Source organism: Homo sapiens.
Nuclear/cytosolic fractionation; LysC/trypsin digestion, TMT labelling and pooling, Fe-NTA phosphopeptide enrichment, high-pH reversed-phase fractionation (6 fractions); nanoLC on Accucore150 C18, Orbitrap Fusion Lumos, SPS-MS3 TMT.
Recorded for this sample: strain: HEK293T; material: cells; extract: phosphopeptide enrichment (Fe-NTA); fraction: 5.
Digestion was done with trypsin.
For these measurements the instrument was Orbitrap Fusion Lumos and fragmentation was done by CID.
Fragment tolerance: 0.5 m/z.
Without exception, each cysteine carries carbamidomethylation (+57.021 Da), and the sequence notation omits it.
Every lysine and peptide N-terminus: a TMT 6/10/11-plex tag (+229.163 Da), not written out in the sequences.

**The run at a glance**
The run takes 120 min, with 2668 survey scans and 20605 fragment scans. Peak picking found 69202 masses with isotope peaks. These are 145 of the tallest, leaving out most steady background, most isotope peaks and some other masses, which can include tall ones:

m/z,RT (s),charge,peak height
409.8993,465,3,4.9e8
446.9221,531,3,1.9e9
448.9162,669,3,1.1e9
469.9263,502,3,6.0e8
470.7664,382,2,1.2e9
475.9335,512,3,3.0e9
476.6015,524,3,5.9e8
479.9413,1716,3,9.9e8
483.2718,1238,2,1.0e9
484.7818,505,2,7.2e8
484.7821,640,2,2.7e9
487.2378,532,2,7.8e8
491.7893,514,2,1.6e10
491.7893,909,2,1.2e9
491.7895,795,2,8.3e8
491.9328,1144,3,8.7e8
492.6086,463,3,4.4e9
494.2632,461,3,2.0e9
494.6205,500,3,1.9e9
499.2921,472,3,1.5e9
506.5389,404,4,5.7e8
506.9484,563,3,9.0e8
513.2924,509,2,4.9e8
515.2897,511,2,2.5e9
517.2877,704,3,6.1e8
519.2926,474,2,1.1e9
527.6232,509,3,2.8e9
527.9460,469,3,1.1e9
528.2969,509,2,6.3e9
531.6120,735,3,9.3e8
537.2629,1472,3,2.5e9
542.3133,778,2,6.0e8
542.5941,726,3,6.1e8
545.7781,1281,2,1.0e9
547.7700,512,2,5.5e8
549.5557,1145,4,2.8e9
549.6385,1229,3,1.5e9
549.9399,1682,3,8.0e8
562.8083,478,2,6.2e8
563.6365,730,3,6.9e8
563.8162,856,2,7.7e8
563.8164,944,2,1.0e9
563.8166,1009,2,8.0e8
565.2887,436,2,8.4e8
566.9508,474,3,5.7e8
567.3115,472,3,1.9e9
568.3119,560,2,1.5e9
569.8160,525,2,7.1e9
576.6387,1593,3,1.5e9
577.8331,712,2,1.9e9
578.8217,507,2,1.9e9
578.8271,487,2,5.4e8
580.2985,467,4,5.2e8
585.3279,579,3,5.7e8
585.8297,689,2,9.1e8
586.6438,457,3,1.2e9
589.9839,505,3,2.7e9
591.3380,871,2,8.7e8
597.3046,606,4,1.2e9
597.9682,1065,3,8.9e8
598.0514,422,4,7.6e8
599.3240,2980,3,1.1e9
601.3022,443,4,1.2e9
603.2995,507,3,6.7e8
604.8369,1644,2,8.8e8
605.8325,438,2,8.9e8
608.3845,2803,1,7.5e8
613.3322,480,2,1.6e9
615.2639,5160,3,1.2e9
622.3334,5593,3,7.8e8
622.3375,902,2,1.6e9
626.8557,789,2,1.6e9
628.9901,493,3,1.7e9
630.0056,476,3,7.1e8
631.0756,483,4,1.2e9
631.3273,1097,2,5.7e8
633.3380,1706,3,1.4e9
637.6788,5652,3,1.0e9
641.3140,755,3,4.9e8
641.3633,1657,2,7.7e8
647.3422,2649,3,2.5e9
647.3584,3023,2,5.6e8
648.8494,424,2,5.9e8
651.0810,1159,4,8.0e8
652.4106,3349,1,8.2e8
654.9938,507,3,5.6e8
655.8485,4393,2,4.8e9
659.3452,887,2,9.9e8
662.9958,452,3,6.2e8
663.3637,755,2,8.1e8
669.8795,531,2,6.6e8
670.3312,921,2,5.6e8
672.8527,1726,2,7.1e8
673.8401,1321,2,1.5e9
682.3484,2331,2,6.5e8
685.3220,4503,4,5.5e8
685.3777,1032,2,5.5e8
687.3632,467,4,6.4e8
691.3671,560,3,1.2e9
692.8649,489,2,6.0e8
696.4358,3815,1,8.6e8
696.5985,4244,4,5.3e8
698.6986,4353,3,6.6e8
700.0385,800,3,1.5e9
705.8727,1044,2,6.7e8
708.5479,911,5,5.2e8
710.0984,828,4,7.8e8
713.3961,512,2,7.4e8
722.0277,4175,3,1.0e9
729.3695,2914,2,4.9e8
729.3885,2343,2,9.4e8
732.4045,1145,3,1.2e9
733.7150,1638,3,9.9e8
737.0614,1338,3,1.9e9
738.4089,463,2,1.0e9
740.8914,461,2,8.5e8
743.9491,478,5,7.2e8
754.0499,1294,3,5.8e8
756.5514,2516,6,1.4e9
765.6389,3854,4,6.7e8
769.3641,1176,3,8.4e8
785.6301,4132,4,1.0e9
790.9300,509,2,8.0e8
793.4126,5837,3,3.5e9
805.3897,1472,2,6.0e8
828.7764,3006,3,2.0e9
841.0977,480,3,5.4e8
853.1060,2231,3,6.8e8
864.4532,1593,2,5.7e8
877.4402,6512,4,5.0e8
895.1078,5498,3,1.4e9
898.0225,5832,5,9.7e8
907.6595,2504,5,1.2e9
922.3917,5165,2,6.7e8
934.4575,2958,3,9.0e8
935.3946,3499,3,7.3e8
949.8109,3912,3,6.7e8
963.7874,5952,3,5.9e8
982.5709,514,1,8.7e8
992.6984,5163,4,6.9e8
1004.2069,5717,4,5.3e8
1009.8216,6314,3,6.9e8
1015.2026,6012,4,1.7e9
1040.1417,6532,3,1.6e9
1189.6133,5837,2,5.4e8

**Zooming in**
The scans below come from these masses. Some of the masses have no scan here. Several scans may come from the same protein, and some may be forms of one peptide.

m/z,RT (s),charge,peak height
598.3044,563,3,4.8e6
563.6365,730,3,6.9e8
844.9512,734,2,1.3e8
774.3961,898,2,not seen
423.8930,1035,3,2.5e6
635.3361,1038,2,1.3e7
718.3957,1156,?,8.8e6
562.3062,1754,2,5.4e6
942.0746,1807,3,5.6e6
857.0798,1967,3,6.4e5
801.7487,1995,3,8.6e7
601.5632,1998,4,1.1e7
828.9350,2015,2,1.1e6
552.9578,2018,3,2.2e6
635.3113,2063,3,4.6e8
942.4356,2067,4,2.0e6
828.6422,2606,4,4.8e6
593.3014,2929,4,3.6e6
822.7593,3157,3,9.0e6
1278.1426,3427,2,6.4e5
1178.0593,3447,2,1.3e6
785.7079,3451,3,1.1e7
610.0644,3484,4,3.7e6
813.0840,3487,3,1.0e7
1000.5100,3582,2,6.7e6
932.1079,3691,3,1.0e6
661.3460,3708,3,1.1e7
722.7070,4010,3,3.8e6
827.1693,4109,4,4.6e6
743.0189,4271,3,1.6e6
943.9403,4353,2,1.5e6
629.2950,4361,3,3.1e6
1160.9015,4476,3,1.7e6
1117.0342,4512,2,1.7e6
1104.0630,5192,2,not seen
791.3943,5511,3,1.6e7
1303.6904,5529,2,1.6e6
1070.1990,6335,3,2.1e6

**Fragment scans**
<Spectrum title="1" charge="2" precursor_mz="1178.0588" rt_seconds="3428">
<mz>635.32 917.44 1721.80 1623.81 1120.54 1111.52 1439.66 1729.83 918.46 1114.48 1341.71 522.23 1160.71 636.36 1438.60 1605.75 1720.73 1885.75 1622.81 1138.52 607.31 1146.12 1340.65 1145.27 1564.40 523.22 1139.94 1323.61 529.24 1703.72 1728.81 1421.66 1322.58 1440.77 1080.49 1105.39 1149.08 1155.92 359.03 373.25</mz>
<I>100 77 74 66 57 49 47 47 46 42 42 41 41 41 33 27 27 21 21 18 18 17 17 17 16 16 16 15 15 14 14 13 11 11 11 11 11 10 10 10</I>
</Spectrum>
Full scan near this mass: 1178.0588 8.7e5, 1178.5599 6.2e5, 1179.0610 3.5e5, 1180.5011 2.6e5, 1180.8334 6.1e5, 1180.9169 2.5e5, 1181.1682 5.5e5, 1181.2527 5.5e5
Labelled peaks:
| m/z | ion |
|---|---|
| 359.03 | b1 |
| 373.25 | y3 |
| 522.23 | b2 |
| 523.22 | b2 isotope |
| 529.24 | y5-H3PO4 |
| 607.31 | a3 |
| 635.32 | b3 |
| 636.36 | b3 isotope |
| 917.44 | b6 |
| 918.46 | b6 isotope |
| 1111.52 | b8 |
| 1323.61 | y12-H2O |
| 1340.65 | y13-H3PO4 |
| 1341.71 | y12 |
| 1421.66 | b11-H2O |
| 1438.60 | y13 |
| 1439.66 | b11 |
| 1440.77 | b11 isotope |
| 1622.81 | y16-H3PO4 |
| 1623.81 | y15 |
| 1703.72 | y16-NH3 |
| 1720.73 | y16 |
| 1728.81 | b14 |
Best match: EYIPGQPPLSQSSDSS(+79.97)PTR - very likely or EYIPGQPPLSQSSDS(+79.97)SPTR - long shot

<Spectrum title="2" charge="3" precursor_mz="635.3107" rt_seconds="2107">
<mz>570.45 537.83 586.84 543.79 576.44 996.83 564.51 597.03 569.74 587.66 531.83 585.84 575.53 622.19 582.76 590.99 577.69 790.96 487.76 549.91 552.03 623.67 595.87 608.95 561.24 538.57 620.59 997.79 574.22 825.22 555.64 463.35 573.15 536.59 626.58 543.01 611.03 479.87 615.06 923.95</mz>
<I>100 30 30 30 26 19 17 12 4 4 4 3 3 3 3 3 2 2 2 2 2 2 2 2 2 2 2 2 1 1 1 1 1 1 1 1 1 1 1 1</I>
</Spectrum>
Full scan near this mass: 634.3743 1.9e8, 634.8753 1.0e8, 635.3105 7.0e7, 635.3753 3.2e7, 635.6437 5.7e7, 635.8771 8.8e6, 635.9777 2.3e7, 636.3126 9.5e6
Labelled peaks: no ion series assigned
Best match: unidentified

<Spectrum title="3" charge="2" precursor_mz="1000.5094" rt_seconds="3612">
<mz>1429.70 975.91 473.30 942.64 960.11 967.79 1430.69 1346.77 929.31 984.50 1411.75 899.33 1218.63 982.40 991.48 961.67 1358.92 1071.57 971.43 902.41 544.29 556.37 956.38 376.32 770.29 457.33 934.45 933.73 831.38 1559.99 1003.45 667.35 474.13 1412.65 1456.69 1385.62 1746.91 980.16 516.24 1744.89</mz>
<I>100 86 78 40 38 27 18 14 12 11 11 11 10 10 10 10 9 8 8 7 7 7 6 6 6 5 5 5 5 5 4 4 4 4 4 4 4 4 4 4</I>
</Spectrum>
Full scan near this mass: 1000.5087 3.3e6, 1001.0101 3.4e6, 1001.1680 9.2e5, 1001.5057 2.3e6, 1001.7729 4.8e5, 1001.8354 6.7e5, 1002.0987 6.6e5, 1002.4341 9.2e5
Labelled peaks:
| m/z | ion |
|---|---|
| 376.32 | y1 |
| 457.33 | b2 |
| 473.30 | y2 |
| 474.13 | y2 isotope |
| 516.24 | a3 |
| 544.29 | b3 |
| 556.37 | y3-H3PO4 |
| 770.29 | b5 |
| 831.38 | y5-H3PO4 |
| 899.33 | b6 |
| 902.41 | y6-H3PO4 |
| 929.31 | y5 |
| 982.40 | b7-H2O or y6-H2O |
| 991.48 | precursor-H2O^2+ |
| 1003.45 | y7-H3PO4 |
| 1071.57 | b8 |
| 1218.63 | b9 |
| 1346.77 | b10 |
| 1358.92 | y10-H3PO4 |
| 1429.70 | b11-H3PO4 |
| 1430.69 | b11-H3PO4 isotope |
| 1456.69 | y10 |
| 1559.99 | y12-H3PO4 |
Best match: LNSPEETAFQT(+79.97)PK - near certain

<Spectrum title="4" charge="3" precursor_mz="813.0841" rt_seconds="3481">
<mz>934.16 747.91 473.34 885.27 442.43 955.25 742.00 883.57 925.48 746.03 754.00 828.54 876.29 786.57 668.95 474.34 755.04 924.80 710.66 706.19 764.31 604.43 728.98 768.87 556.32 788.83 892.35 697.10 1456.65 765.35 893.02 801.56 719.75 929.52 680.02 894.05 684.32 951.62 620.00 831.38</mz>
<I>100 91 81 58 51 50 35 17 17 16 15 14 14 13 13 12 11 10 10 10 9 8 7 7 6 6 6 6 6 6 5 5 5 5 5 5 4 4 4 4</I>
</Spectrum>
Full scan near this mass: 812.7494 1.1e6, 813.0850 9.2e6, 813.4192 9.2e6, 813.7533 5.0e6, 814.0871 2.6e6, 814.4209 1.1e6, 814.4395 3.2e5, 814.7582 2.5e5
Against scan 3, this peptide measures about 437.23 Da heavier. The peaks in common include that scan's y2, y5 and y10.
Labelled peaks:
| m/z | ion |
|---|---|
| 442.43 | b4-H3PO4^2+ |
| 473.34 | y2 |
| 474.34 | y2 isotope |
| 556.32 | y3-H3PO4 |
| 604.43 | b6^2+ |
| 620.00 | b7-H3PO4^2+ |
| 668.95 | b7^2+ |
| 680.02 | y10-H3PO4^2+ |
| 684.32 | y4-H3PO4 |
| 706.19 | b9-H3PO4^2+ |
| 710.66 | b8-H2O^2+ |
| 728.98 | y10^2+ |
| 746.03 | b9-H2O^2+ |
| 764.31 | y4-H2O |
| 786.57 | a3 |
| 828.54 | b10^2+ |
| 831.38 | y5-H3PO4 |
| 883.57 | b4-H3PO4 or b11-H2O^2+ |
| 892.35 | b11^2+ |
| 929.52 | y5 |
| 934.16 | b12-H3PO4^2+ |
| 1456.65 | y10 |
Best match: KLNS(+79.97)PEETAFQT(+79.97)PK - near certain

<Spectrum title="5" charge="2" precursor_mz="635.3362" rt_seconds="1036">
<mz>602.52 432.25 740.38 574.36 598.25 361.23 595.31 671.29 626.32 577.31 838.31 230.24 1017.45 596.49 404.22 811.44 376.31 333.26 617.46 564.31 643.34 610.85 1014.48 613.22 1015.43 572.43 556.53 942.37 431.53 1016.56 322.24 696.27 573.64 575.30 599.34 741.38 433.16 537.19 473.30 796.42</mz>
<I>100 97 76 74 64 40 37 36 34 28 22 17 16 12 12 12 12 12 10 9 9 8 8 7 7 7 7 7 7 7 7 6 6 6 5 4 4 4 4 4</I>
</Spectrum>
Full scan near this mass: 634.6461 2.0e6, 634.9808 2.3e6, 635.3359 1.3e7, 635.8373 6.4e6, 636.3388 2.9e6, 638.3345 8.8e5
Labelled peaks:
| m/z | ion |
|---|---|
| 322.24 | y4-H3PO4^2+ |
| 333.26 | a1 |
| 361.23 | b1 |
| 376.31 | y1 |
| 404.22 | a2 |
| 432.25 | b2 |
| 433.16 | b2 isotope |
| 574.36 | y3 |
| 575.30 | y3 isotope |
| 598.25 | b4-H3PO4 |
| 599.34 | b4-H3PO4 isotope |
| 626.32 | precursor-H2O^2+ |
| 643.34 | y4-H3PO4 |
| 696.27 | b4 |
| 740.38 | y5-H3PO4 |
| 796.42 | b6-H3PO4 |
| 811.44 | y6-H3PO4 |
| 838.31 | y5 |
Best match: MAPS(+79.97)PTK - near certain

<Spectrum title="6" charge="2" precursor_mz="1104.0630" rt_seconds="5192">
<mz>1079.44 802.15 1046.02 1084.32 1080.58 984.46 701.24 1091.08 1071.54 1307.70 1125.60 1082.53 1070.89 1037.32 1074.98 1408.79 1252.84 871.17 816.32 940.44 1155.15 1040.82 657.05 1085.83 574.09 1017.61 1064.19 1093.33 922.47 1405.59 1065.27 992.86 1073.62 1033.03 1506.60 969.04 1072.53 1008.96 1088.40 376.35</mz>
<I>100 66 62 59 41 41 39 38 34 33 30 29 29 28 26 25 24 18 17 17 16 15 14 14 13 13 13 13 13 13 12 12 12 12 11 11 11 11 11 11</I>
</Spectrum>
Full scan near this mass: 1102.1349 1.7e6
Labelled peaks:
| m/z | ion |
|---|---|
| 376.35 | y1 |
| 574.09 | b3 |
| 701.24 | y4 |
| 802.15 | b5 |
| 816.32 | y5 |
| 871.17 | b6-H3PO4 |
| 969.04 | b6 |
| 984.46 | b7-H3PO4 |
| 1082.53 | b7 |
| 1125.60 | y8 |
| 1307.70 | y10-H3PO4 |
| 1405.59 | y10 |
| 1408.79 | b11-H3PO4 |
| 1506.60 | b11 |
Best match: ETNLDS(+79.97)LPLVDTHSK - very likely

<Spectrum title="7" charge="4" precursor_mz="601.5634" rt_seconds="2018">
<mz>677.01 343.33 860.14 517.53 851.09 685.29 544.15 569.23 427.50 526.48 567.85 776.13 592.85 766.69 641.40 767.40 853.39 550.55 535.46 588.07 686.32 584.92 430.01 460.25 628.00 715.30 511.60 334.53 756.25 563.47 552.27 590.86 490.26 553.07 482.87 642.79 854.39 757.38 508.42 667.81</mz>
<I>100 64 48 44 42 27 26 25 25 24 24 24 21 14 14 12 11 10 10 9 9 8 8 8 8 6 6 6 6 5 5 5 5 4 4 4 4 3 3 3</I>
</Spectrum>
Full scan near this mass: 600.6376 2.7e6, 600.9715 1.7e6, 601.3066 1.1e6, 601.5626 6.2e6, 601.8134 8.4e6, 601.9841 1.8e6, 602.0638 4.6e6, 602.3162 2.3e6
Labelled peaks:
| m/z | ion |
|---|---|
| 343.33 | y6^2+ |
| 427.50 | y8^2+ |
| 430.01 | b4-H3PO4^2+ |
| 460.25 | y4 |
| 526.48 | y10^2+ |
| 584.92 | b6^2+ |
| 588.07 | y5 |
| 628.00 | b8-H3PO4^2+ |
| 641.40 | b7^2+ |
| 677.01 | b8^2+ |
| 685.29 | y6 |
| 686.32 | y6 isotope |
| 756.25 | y7 |
| 757.38 | y7 isotope |
| 776.13 | b10^2+ |
| 851.09 | b12-H2O^2+ |
| 853.39 | y8 |
| 854.39 | y8 isotope |
| 860.14 | b12^2+ |
Best match: SDKS(+79.97)PDLAPTPAPQSTPR - very likely or S(+79.97)DKSPDLAPTPAPQSTPR - long shot

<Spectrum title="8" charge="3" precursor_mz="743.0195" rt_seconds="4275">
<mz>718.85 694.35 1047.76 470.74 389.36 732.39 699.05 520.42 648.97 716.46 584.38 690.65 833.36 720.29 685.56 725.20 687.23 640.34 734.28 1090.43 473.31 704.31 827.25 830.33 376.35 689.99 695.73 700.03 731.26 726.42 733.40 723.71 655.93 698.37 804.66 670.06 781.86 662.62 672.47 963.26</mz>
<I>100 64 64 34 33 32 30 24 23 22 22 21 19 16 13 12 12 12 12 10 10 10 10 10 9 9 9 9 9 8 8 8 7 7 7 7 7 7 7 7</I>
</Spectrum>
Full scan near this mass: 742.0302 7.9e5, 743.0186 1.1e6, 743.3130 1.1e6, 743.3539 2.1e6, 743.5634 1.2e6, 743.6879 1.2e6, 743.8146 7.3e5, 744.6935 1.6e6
Labelled peaks:
| m/z | ion |
|---|---|
| 389.36 | b5^2+ |
| 470.74 | b6^2+ |
| 520.42 | b7^2+ |
| 584.38 | b8^2+ |
| 640.34 | b4 |
| 648.97 | b9^2+ |
| 732.39 | y6-H3PO4 |
| 804.66 | b12^2+ |
| 830.33 | y6 |
| 833.36 | y7-H3PO4 |
Best match: SPPEHYVQETPLMFS(+79.97)R - very likely

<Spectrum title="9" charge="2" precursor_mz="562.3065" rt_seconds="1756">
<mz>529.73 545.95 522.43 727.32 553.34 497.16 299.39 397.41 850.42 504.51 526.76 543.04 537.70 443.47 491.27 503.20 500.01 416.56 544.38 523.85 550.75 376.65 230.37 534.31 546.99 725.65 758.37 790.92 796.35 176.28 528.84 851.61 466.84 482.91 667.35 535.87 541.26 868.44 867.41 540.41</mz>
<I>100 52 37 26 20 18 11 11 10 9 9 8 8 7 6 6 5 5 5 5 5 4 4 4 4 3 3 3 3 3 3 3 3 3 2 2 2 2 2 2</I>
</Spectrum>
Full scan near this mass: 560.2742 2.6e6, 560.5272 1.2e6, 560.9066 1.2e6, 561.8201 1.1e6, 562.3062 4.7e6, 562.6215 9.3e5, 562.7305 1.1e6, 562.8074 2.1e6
Labelled peaks:
| m/z | ion |
|---|---|
| 397.41 | b1 |
| 416.56 | y4 |
| 529.73 | y5 |
| 553.34 | precursor-H2O^2+ |
Best match: S(+79.97)PTLGIAR - likely or S(+79.97)PLSALAR - long shot

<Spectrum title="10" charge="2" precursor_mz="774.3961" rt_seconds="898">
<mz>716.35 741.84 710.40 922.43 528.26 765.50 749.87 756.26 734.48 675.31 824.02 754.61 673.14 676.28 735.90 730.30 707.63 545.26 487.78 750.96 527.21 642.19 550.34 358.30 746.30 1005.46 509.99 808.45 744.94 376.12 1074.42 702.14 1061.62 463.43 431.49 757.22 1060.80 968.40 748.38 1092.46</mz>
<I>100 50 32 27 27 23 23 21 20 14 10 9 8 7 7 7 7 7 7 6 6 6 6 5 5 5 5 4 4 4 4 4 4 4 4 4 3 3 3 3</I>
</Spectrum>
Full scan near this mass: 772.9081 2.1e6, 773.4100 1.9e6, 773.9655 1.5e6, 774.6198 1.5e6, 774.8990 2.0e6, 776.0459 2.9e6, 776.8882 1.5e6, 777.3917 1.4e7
Labelled peaks:
| m/z | ion |
|---|---|
| 376.12 | y1 |
| 463.43 | y2 |
| 528.26 | b3-H3PO4 |
| 550.34 | y3 |
| 675.31 | b4-H3PO4 |
| 676.28 | b4-H3PO4 isotope |
| 756.26 | b4-NH3 |
| 757.22 | b4-NH3 isotope |
| 765.50 | precursor-H2O^2+ |
| 922.43 | y6 |
| 1005.46 | y7-H3PO4 |
| 1074.42 | b8-H3PO4 |
| 1092.46 | y8-H3PO4 |
Best match: QST(+79.97)FPQSSK - toss-up or QS(+79.97)TFPQSSK - long shot

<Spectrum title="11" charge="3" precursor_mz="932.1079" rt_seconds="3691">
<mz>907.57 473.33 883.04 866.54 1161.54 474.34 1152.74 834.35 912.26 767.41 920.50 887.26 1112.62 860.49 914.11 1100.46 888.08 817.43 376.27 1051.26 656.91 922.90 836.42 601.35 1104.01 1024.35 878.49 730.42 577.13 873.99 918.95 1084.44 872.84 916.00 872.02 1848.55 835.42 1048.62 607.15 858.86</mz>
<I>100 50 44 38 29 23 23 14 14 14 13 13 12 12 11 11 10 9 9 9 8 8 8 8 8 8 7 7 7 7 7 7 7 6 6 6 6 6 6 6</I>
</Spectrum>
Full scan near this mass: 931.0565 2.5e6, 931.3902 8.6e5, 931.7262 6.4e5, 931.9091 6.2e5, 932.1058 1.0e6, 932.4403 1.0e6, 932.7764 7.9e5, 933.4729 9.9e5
Labelled peaks:
| m/z | ion |
|---|---|
| 376.27 | y1 |
| 473.33 | y2 |
| 601.35 | y3 |
| 730.42 | y4 |
| 767.41 | b5 |
| 817.43 | y5 |
| 834.35 | b13^2+ |
| 878.49 | b6-NH3 |
| 916.00 | b14-H2O^2+ |
| 1048.62 | b17-H3PO4^2+ |
| 1112.62 | y17^2+ or b18-H3PO4^2+ |
| 1152.74 | b18-H2O^2+ or y18-NH3^2+ |
Best match: IMPPVQENDNGNET(+79.97)ESEQPK - likely or IMPPVQENDNGNETES(+79.97)EQPK - long shot

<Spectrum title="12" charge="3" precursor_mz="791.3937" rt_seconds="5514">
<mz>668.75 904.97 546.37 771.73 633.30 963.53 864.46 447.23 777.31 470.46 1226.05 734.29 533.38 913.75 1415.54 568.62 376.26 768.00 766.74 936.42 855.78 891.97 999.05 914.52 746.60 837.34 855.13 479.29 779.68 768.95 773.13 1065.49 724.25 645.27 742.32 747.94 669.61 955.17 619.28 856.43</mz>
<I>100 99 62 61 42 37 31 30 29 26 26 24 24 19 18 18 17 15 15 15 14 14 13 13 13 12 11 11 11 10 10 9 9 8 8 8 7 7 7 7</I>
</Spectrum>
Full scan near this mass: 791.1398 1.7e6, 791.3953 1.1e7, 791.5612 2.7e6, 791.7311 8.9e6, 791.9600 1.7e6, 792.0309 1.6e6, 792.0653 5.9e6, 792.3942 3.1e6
Labelled peaks:
| m/z | ion |
|---|---|
| 376.26 | y1 |
| 447.23 | y2 |
| 479.29 | y7^2+ |
| 546.37 | y3 |
| 645.27 | y4 |
| 742.32 | y11-H2O^2+ |
| 746.60 | y5 |
| 747.94 | b11-H2O^2+ |
| 779.68 | y12^2+ |
| 837.34 | y13^2+ |
| 864.46 | b13^2+ |
| 904.97 | b14-H2O^2+ |
| 913.75 | b14^2+ |
| 963.53 | b15^2+ |
| 999.05 | b16^2+ |
| 1415.54 | b10 |
Best match: LDQLDGS(+79.97)FDDPNTVVAK - near certain

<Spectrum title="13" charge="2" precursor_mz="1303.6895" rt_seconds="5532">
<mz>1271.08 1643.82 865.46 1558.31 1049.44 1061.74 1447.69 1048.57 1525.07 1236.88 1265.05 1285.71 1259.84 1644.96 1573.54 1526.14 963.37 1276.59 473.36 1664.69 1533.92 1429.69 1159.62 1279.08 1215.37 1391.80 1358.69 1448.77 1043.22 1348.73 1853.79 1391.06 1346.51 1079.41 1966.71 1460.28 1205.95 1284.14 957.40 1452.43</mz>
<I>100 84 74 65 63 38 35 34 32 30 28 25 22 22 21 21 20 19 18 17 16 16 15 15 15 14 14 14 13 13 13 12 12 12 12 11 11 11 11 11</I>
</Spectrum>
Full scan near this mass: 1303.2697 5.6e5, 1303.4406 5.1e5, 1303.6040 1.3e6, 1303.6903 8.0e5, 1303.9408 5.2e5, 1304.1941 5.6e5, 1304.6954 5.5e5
Labelled peaks:
| m/z | ion |
|---|---|
| 473.36 | y2 |
| 865.46 | y6-H3PO4 |
| 963.37 | y6 |
| 1061.74 | y8-H3PO4 |
| 1159.62 | y8 |
| 1346.51 | b10 |
| 1429.69 | b11-H2O |
| 1447.69 | b11 |
| 1448.77 | b11 isotope |
| 1643.82 | b13 |
| 1644.96 | b13 isotope |
Best match: ELSESVQQQ(+0.98)STPVPLIS(+79.97)PK - long shot or ELSESVQQ(+0.98)QSTPVPLIS(+79.97)PK - long shot or ELSESVQ(+0.98)QQSTPVPLIS(+79.97)PK - long shot

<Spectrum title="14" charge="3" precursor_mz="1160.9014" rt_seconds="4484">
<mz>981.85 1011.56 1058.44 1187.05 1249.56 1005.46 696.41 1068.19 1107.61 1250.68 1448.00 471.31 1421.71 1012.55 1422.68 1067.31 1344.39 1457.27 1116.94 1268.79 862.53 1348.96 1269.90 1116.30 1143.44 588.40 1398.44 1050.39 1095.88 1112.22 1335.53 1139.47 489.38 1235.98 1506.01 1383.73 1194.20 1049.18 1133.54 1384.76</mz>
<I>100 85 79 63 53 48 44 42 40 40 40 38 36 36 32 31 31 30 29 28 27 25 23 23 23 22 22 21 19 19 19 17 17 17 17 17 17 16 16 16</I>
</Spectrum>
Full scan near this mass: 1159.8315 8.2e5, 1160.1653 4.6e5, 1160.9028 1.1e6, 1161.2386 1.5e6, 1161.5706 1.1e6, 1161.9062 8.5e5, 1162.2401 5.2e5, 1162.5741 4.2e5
Labelled peaks: no ion series assigned
Best match: unassigned

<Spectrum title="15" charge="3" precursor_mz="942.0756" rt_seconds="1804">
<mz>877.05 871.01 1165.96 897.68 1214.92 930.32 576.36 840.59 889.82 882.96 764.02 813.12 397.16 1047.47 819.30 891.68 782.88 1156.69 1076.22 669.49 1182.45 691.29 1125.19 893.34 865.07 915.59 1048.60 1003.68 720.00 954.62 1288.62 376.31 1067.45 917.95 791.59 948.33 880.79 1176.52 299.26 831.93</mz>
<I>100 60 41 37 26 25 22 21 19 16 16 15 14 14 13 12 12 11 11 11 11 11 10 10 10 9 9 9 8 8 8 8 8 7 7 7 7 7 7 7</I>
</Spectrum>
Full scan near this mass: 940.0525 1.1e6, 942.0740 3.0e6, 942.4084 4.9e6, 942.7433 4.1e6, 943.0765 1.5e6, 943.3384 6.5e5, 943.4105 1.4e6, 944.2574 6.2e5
Labelled peaks:
| m/z | ion |
|---|---|
| 376.31 | y1 |
| 397.16 | b1 |
| 576.36 | y3 |
| 669.49 | b10^2+ |
| 691.29 | y4 |
| 720.00 | b11^2+ |
| 764.02 | y12-H3PO4^2+ |
| 782.88 | b13-H3PO4^2+ |
| 813.12 | y12^2+ or b5 |
| 819.30 | y5 |
| 831.93 | b13^2+ |
| 840.59 | b14-H3PO4^2+ |
| 889.82 | b15-H3PO4^2+ or b14^2+ |
| 948.33 | y6 |
| 954.62 | b16-H3PO4^2+ |
| 1003.68 | b16^2+ |
| 1047.47 | y7 |
| 1048.60 | y7 isotope |
| 1067.45 | b17^2+ |
| 1076.22 | b18-H3PO4^2+ |
| 1125.19 | b18^2+ |
| 1165.96 | y19^2+ |
| 1182.45 | b9-H2O |
| 1214.92 | y20^2+ |
| 1288.62 | y10-H3PO4 |
Best match: S(+79.97)PMSTNSSVHTGS(+79.97)DVEQDAEK - toss-up or S(+79.97)PMSTNSSVHT(+79.97)GSDVEQDAEK - long shot or S(+79.97)PMSTNSS(+79.97)VHTGSDVEQDAEK - long shot or S(+79.97)PMSTNS(+79.97)SVHTGSDVEQDAEK - long shot

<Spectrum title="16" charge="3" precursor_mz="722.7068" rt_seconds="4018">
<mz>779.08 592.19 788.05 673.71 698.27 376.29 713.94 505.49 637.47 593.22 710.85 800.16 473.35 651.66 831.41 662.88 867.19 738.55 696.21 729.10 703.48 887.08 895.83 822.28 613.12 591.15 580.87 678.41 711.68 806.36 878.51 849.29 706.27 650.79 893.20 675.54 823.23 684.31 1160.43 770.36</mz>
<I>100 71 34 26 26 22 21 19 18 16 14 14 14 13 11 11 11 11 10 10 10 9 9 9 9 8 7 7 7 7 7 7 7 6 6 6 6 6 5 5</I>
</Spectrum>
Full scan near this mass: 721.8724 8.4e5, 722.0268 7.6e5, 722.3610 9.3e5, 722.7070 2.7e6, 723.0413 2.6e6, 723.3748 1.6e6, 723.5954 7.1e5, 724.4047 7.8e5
Labelled peaks:
| m/z | ion |
|---|---|
| 376.29 | y1 |
| 505.49 | y2 |
| 580.87 | b9^2+ |
| 592.19 | y3 |
| 593.22 | y3 isotope |
| 637.47 | b10^2+ |
| 650.79 | y10^2+ |
| 738.55 | b12^2+ |
| 779.08 | b13-H2O^2+ |
| 788.05 | b13^2+ |
| 822.28 | b14-H2O^2+ |
| 831.41 | b14^2+ |
| 849.29 | b6-H2O |
| 867.19 | b6 |
| 887.08 | b15-H2O^2+ |
| 895.83 | b15^2+ |
| 1160.43 | b9 |
Best match: S(+79.97)PTGNTPPVIDSVSEK - toss-up or SPTGNT(+79.97)PPVIDSVSEK - long shot or SPT(+79.97)GNTPPVIDSVSEK - long shot

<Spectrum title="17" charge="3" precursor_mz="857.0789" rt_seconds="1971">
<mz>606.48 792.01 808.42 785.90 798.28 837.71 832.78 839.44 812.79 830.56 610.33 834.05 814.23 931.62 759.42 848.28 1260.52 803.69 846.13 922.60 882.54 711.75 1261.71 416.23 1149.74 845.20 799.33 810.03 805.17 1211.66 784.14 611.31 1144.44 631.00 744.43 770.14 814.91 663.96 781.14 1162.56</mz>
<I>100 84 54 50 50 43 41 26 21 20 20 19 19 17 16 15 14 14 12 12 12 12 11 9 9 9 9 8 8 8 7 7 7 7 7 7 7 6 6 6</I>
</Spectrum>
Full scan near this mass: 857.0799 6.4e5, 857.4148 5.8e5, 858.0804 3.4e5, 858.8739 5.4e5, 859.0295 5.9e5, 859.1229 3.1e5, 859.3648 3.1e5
Labelled peaks:
| m/z | ion |
|---|---|
| 416.23 | b2 |
| 606.48 | b8-H3PO4^2+ |
| 610.33 | y5 |
| 611.31 | y5 isotope |
| 631.00 | y11^2+ |
| 759.42 | y6-H2O |
| 848.28 | b13-H3PO4^2+ |
| 931.62 | b14-H3PO4^2+ |
| 1149.74 | b17^2+ |
| 1162.56 | y11-H3PO4 |
| 1211.66 | b8-H3PO4 |
| 1260.52 | y11 |
| 1261.71 | y11 isotope |
Best match: GEPGSKQS(+79.97)PPMASS(+79.97)PIQPR - likely or GEPGS(+79.97)KQSPPMASS(+79.97)PIQPR - long shot

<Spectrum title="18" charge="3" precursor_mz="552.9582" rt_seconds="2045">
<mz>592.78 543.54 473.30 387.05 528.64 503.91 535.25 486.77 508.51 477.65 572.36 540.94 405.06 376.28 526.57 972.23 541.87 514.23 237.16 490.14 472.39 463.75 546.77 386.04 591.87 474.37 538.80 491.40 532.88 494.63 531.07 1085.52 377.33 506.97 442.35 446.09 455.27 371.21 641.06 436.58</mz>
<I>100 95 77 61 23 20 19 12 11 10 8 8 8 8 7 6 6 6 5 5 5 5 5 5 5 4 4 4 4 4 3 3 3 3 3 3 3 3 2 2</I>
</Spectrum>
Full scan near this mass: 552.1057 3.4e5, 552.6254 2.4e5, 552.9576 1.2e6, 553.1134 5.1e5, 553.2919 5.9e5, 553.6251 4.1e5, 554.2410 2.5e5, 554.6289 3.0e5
Labelled peaks:
| m/z | ion |
|---|---|
| 237.16 | y2^2+ |
| 376.28 | y1 |
| 455.27 | y2-H2O |
| 473.30 | y2 |
| 474.37 | y2 isotope |
| 477.65 | b7-H2O^2+ or y7-H3PO4^2+ |
| 486.77 | b7^2+ |
| 543.54 | b8^2+ |
| 572.36 | y3 |
| 592.78 | b9^2+ |
| 972.23 | b7 |
| 1085.52 | b8 |
Best match: NSSSES(+79.97)AIVPK - very likely

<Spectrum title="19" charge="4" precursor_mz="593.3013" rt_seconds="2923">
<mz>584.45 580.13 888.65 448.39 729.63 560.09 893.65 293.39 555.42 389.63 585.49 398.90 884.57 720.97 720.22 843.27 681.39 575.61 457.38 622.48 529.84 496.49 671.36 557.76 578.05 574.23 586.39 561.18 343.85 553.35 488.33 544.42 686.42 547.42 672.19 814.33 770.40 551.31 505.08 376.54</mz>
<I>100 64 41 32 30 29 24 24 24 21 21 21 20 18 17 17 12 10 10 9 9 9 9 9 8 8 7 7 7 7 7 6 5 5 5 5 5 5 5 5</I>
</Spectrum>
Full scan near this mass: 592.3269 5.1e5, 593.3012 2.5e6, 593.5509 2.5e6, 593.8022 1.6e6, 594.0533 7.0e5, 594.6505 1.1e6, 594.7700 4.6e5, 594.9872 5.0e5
Labelled peaks:
| m/z | ion |
|---|---|
| 293.39 | y5^2+ |
| 343.85 | y6^2+ |
| 488.33 | y4 |
| 553.35 | y15^3+ |
| 686.42 | y6 |
| 729.63 | y13^2+ or b13-H3PO4^2+ |
| 814.33 | b6 |
| 843.27 | b14^2+ |
| 884.57 | b15-H2O^2+ |
| 893.65 | b15^2+ |
Best match: TPPSTTVGSHS(+79.97)PPETPVLTR - toss-up or TPPSTTVGS(+79.97)HSPPETPVLTR - long shot or T(+79.97)PPSTTVGSHSPPETPVLTR - long shot or TPPS(+79.97)TTVGSHSPPETPVLTR - long shot

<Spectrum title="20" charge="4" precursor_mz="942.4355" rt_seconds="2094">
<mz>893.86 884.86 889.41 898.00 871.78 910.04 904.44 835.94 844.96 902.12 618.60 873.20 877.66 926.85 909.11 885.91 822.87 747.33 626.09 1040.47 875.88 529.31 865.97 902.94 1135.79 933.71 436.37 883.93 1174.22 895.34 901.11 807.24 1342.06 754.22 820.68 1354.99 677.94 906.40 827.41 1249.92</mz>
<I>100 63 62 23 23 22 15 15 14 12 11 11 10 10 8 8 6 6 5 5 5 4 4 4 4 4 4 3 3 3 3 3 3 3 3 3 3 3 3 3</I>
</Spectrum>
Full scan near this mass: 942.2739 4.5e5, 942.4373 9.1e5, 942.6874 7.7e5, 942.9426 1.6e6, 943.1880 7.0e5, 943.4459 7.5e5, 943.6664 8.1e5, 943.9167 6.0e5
Labelled peaks: no ion series assigned
Best match: unknown

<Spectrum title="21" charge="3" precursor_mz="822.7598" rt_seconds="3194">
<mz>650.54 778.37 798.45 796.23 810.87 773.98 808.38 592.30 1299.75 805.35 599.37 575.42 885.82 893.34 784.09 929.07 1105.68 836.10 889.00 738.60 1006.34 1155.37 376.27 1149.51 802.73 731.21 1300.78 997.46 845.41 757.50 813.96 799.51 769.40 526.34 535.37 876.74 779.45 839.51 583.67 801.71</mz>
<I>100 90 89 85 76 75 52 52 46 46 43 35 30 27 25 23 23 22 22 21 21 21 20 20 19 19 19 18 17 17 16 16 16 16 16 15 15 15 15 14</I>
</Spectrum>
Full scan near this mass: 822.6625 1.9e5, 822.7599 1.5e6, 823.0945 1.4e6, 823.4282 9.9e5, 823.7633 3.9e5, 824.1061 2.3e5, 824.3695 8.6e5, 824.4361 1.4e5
Labelled peaks:
| m/z | ion |
|---|---|
| 376.27 | y1 |
| 535.37 | b9-H3PO4^2+ |
| 583.67 | b10-H3PO4^2+ |
| 592.30 | y3 |
| 599.37 | b4-H3PO4 |
| 650.54 | y10^2+ |
| 731.21 | b12^2+ |
| 738.60 | b13-H3PO4^2+ |
| 778.37 | y5 |
| 779.45 | y5 isotope |
| 796.23 | b14-H3PO4^2+ |
| 836.10 | b14-H2O^2+ |
| 839.51 | b15-H3PO4^2+ |
| 885.82 | y15^2+ |
| 893.34 | y6 |
| 929.07 | b16-H2O^2+ |
| 1006.34 | y7 |
| 1105.68 | y8 |
| 1149.51 | b9-H2O |
| 1299.75 | y10 |
| 1300.78 | y10 isotope |
Best match: SGRS(+79.97)PTGNTPPVIDSVSEK - toss-up or SGRSPTGNT(+79.97)PPVIDSVSEK - toss-up or SGRSPT(+79.97)GNTPPVIDSVSEK - long shot

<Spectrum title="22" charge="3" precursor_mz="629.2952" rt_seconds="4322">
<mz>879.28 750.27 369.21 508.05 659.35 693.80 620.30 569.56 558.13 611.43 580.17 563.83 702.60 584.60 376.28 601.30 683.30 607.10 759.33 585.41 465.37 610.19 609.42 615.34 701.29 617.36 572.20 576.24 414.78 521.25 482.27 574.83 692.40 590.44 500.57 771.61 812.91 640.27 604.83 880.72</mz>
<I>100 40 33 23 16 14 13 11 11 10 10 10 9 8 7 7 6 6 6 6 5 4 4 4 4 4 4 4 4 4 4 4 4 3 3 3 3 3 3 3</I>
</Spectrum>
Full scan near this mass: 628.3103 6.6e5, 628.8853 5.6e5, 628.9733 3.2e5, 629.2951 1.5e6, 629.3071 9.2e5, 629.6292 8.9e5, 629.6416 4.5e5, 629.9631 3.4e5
Labelled peaks:
| m/z | ion |
|---|---|
| 369.21 | y3 |
| 376.28 | a2 |
| 482.27 | y4 |
| 558.13 | b8^2+ |
| 569.56 | y5 |
| 574.83 | b9-H3PO4^2+ |
| 640.27 | y6 |
| 659.35 | b10^2+ |
| 693.80 | b11-H2O^2+ |
| 702.60 | b11^2+ |
| 750.27 | b12-H2O^2+ |
Best match: SSS(+79.97)LQGMDMASLPPR - toss-up or SS(+79.97)SLQGMDMASLPPR - long shot or S(+79.97)SSLQGMDMASLPPR - long shot

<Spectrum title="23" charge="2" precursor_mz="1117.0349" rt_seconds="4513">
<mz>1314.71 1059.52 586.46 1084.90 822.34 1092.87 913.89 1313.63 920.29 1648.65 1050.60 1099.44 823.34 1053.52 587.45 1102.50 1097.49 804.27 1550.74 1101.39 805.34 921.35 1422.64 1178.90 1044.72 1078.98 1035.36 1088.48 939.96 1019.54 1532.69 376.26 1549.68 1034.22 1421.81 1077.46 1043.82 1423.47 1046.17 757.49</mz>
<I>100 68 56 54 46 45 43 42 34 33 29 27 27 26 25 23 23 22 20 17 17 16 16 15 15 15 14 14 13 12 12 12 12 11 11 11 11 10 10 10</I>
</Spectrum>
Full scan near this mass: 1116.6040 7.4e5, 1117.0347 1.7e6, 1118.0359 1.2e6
Labelled peaks:
| m/z | ion |
|---|---|
| 376.26 | y1 |
| 586.46 | y3 |
| 587.45 | y3 isotope |
| 822.34 | b6-H3PO4 |
| 823.34 | b6-H3PO4 isotope |
| 920.29 | b6 |
| 921.35 | b6 isotope |
| 1034.22 | b8-H3PO4 |
| 1101.39 | y8 |
| 1313.63 | y10 |
| 1549.68 | b13-H3PO4 |
Best match: S(+79.97)SFSSDPDESEGIPLK - long shot or SS(+79.97)FSSDPDESEGIPLK - long shot or SSFS(+79.97)SDPDESEGIPLK - long shot or SSFSS(+79.97)DPDESEGIPLK - long shot

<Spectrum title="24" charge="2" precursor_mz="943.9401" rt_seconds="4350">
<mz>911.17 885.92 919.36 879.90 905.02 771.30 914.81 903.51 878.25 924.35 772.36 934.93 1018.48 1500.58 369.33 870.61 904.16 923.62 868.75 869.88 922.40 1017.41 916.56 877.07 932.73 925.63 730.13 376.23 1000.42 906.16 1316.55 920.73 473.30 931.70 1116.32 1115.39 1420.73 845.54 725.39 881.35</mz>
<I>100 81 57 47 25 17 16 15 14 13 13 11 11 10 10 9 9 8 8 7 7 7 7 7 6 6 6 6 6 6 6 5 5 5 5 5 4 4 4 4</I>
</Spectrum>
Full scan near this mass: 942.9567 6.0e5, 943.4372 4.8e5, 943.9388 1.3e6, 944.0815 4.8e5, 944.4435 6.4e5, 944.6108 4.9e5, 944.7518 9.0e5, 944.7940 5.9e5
Labelled peaks:
| m/z | ion |
|---|---|
| 369.33 | y3 |
| 473.30 | b3-H3PO4 |
| 771.30 | y7 |
| 870.61 | b6 |
| 903.51 | b7-H3PO4 |
| 934.93 | precursor-H2O^2+ |
| 1000.42 | y9-NH3 |
| 1017.41 | y9 |
| 1018.48 | b8-H3PO4 |
| 1116.32 | b8 |
| 1316.55 | y12 |
| 1420.73 | b12-H3PO4 |
| 1500.58 | b12-H2O |
Best match: SS(+79.97)SLQ(+0.98)GMDMASLPPR - toss-up or SSS(+79.97)LQGMDMASLPPR isolated at M+1 - long shot or S(+79.97)SSLQGMDMASLPPR isolated at M+1 - long shot

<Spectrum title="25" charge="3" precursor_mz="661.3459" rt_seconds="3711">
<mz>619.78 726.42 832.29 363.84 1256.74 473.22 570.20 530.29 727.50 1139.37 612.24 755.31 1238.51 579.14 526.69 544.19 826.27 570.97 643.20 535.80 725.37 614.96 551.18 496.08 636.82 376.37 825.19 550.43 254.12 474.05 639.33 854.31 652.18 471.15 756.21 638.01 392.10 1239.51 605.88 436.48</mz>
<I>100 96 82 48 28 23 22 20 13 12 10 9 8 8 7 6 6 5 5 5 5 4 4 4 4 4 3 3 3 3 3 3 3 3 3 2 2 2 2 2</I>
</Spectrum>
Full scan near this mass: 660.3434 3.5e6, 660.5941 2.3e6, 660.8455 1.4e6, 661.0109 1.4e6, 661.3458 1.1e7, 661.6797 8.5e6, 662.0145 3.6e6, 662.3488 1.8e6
Labelled peaks:
| m/z | ion |
|---|---|
| 363.84 | y5^2+ |
| 376.37 | y1 |
| 471.15 | b7^2+ |
| 473.22 | y2 |
| 474.05 | y2 isotope |
| 526.69 | b8-H2O^2+ |
| 530.29 | y3 |
| 535.80 | b8^2+ |
| 570.20 | b9-H2O^2+ |
| 579.14 | b9^2+ |
| 612.24 | y4-NH3 or y10-H2O^2+ |
| 619.78 | b10-H2O^2+ |
| 643.20 | b5-H3PO4 |
| 726.42 | y5 |
| 727.50 | y5 isotope |
| 755.31 | b13^2+ or b14-H3PO4^2+ |
| 854.31 | b6 |
| 1139.37 | b9-H2O |
| 1238.51 | b10-H2O |
| 1239.51 | b10-H2O isotope |
| 1256.74 | b10 |
Best match: SAADS(+79.97)ISESVPVGPK - toss-up or SAADSIS(+79.97)ESVPVGPK - long shot or S(+79.97)AADSISESVPVGPK - long shot

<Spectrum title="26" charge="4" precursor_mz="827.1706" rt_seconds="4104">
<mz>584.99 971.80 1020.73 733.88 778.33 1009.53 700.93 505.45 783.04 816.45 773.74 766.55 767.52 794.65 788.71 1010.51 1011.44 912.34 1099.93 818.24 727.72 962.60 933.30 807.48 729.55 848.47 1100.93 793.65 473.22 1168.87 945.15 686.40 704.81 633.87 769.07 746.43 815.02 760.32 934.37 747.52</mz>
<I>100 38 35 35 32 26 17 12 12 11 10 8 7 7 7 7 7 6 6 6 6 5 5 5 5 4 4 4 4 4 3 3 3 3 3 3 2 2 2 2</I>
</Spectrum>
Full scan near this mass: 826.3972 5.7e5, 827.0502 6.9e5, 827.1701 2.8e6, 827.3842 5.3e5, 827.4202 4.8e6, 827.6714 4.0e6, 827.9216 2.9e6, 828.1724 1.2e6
Labelled peaks:
| m/z | ion |
|---|---|
| 473.22 | b2 |
| 505.45 | y9^2+ |
| 584.99 | y5 or b7-H3PO4^2+ |
| 686.40 | y6 |
| 700.93 | y12^2+ |
| 733.88 | b17-H3PO4^3+ |
| 766.55 | b17^3+ |
| 912.34 | y8 |
| 971.80 | y18^2+ |
| 1009.53 | y9 |
| 1010.51 | y9 isotope |
| 1020.73 | y19^2+ |
| 1099.93 | b17-H3PO4^2+ |
Best match: QDVVGKT(+79.97)PPSTTVGSHS(+79.97)PPETPVLTR - toss-up or QDVVGKT(+79.97)PPSTTVGS(+79.97)HSPPETPVLTR - long shot or QDVVGKTPPS(+79.97)TTVGSHS(+79.97)PPETPVLTR - long shot or QDVVGKTPPSTTVGS(+79.97)HS(+79.97)PPETPVLTR - long shot

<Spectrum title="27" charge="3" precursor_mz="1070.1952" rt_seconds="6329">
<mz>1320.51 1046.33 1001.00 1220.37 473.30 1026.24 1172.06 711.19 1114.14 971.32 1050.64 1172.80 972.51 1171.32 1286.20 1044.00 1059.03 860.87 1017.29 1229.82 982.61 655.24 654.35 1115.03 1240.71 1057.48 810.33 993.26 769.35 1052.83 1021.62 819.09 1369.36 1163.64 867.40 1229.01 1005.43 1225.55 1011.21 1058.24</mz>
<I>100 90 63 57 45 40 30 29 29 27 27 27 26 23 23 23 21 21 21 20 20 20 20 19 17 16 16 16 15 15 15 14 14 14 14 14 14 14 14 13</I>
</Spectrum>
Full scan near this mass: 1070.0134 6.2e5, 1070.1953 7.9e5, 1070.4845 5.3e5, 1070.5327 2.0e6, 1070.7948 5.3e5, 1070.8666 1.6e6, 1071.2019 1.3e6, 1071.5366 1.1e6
Labelled peaks:
| m/z | ion |
|---|---|
| 473.30 | y2 |
| 654.35 | b10^2+ |
| 711.19 | b11^2+ |
| 769.35 | y5-H3PO4 |
| 819.09 | b13^2+ |
| 867.40 | y5 |
| 971.32 | b7 or y15-H3PO4^2+ |
| 982.61 | y6 |
| 1057.48 | b17^2+ |
| 1114.14 | b18^2+ |
| 1172.06 | b19^2+ |
| 1229.01 | b20^2+ |
Best match: ALEAELDAQHLSETFDNIDNLS(+79.97)PK - very likely

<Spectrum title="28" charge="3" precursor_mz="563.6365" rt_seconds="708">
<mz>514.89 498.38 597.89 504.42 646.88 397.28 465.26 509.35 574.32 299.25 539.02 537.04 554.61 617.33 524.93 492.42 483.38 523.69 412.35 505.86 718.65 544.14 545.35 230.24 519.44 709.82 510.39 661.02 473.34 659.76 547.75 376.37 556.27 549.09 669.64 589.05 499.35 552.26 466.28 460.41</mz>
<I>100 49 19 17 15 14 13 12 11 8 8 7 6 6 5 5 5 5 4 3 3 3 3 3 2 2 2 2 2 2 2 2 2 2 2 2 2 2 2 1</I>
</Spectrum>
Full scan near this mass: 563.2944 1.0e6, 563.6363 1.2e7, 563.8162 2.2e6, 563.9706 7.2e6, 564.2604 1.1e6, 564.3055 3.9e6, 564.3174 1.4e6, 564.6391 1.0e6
Labelled peaks:
| m/z | ion |
|---|---|
| 397.28 | b1 |
| 509.35 | b5-H3PO4^2+ |
| 514.89 | y5^2+ |
| 574.32 | y3 |
| 597.89 | b6-H2O^2+ or y7-H3PO4^2+ |
| 646.88 | y7^2+ |
Best match: S(+79.97)PS(+79.97)PKPTK - near certain

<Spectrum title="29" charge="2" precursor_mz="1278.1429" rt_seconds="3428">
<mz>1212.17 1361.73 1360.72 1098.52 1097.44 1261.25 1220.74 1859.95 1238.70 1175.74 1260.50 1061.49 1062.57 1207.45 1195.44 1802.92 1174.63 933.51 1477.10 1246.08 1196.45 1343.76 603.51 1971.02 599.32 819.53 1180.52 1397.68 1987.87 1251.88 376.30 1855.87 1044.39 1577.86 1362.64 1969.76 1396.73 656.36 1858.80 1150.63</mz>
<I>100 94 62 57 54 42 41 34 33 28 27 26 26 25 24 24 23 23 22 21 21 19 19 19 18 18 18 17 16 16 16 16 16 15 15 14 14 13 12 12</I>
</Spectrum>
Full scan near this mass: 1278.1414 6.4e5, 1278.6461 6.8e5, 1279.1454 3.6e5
Labelled peaks:
| m/z | ion |
|---|---|
| 376.30 | y1 |
| 599.32 | b4-H3PO4 |
| 603.51 | y3 |
| 656.36 | b5-H3PO4 |
| 819.53 | y5 |
| 933.51 | y6 |
| 1061.49 | y7 |
| 1097.44 | b9-H3PO4 |
| 1174.63 | y8 |
| 1195.44 | b9 |
| 1196.45 | b9 isotope |
| 1343.76 | y10-NH3 |
| 1360.72 | y10 |
| 1396.73 | b12-H3PO4 |
| 1858.80 | y15 |
Best match: TAS(+79.97)QGPQTDSVIQNSENIK - likely or T(+79.97)ASQGPQTDSVIQNSENIK - long shot

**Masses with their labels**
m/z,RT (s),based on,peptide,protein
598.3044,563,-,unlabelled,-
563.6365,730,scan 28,S(+79.97)PS(+79.97)PKPTK,RNPS1
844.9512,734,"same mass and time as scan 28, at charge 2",S(+79.97)PS(+79.97)PKPTK,RNPS1
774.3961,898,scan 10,QST(+79.97)FPQSSK (site uncertain),APC
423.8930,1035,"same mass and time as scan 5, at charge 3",MAPS(+79.97)PTK,a variant or close relative of RNPS1
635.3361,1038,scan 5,MAPS(+79.97)PTK,a variant or close relative of RNPS1
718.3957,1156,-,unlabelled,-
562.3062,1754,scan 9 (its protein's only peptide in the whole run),S(+79.97)PTLGIAR (uncertain),"CDCA3, if the peptide is right (rests on one peptide)"
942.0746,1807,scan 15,S(+79.97)PMSTNSSVHTGS(+79.97)DVEQDAEK (uncertain),"ZMYND8, if the peptide is right"
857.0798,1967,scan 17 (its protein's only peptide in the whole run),GEPGSKQS(+79.97)PPMASS(+79.97)PIQPR (site uncertain),FBF1 (rests on one peptide)
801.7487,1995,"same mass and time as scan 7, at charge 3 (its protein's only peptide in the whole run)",SDKS(+79.97)PDLAPTPAPQSTPR (site uncertain),EIF2A (rests on one peptide)
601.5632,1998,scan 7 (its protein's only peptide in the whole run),SDKS(+79.97)PDLAPTPAPQSTPR (site uncertain),EIF2A (rests on one peptide)
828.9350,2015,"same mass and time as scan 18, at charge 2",NSSSES(+79.97)AIVPK,VPS13D
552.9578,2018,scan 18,NSSSES(+79.97)AIVPK,VPS13D
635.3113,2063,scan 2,unlabelled,-
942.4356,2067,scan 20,unlabelled,-
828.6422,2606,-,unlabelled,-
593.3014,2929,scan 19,TPPSTTVGSHS(+79.97)PPETPVLTR (uncertain),"ZMYND8, if the peptide is right"
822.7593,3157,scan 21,SGRS(+79.97)PTGNTPPVIDSVSEK (site uncertain),APC
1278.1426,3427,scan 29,TAS(+79.97)QGPQTDSVIQNSENIK (site uncertain),ARHGEF12 (or a close relative)
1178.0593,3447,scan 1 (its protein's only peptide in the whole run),EYIPGQPPLSQSSDSS(+79.97)PTR (site uncertain),EPRS1 (rests on one peptide)
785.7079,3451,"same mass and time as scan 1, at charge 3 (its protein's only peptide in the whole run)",EYIPGQPPLSQSSDSS(+79.97)PTR (site uncertain),EPRS1 (rests on one peptide)
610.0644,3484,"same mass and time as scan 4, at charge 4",KLNS(+79.97)PEETAFQT(+79.97)PK,NDC1
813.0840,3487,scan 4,KLNS(+79.97)PEETAFQT(+79.97)PK,NDC1
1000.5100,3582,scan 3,LNSPEETAFQT(+79.97)PK,NDC1
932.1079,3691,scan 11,IMPPVQENDNGNET(+79.97)ESEQPK (site uncertain),APC
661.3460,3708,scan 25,SAADS(+79.97)ISESVPVGPK (site uncertain),USP5
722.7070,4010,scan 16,S(+79.97)PTGNTPPVIDSVSEK (site uncertain),APC
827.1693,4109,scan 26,QDVVGKT(+79.97)PPSTTVGSHS(+79.97)PPETPVLTR (only a guess),"ZMYND8, if the peptide is right"
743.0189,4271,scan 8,SPPEHYVQETPLMFS(+79.97)R,APC
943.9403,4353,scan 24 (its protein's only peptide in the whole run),SS(+79.97)SLQ(+0.98)GMDMASLPPR (only a guess),"WDR33, if the peptide is right (rests on one peptide)"
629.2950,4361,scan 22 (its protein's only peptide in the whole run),SSS(+79.97)LQGMDMASLPPR (site uncertain),WDR33 (rests on one peptide)
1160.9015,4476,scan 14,unlabelled,-
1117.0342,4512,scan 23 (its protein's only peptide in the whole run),S(+79.97)SFSSDPDESEGIPLK (site uncertain),MKI67 (rests on one peptide)
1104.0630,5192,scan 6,ETNLDS(+79.97)LPLVDTHSK,VIM
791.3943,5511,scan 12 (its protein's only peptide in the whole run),LDQLDGS(+79.97)FDDPNTVVAK,HOOK1 (rests on one peptide)
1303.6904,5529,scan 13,ELSESVQQQ(+0.98)STPVPLIS(+79.97)PK (only a guess),"ZMYND8, if the peptide is right"
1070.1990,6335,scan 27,ALEAELDAQHLSETFDNIDNLS(+79.97)PK,APC

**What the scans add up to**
- Scans 3 and 4: 2 peptides of Nucleoporin NDC1 (NDC1, Q9BTX1). These scans cover residues 403-416 of its 674 residues.
- Scans 5 and 28: 2 peptides of RNA-binding protein with serine-rich domain 1 (RNPS1, Q15287) or of its close relatives.
- Scans 8, 10, 11, 16, 21 and 27: 6 peptides of Adenomatous polyposis coli protein (APC, P25054). These scans cover residues 759-782, 1371-1386, 1524-1543, 1930-1938 and 2671-2689 of its 2843 residues.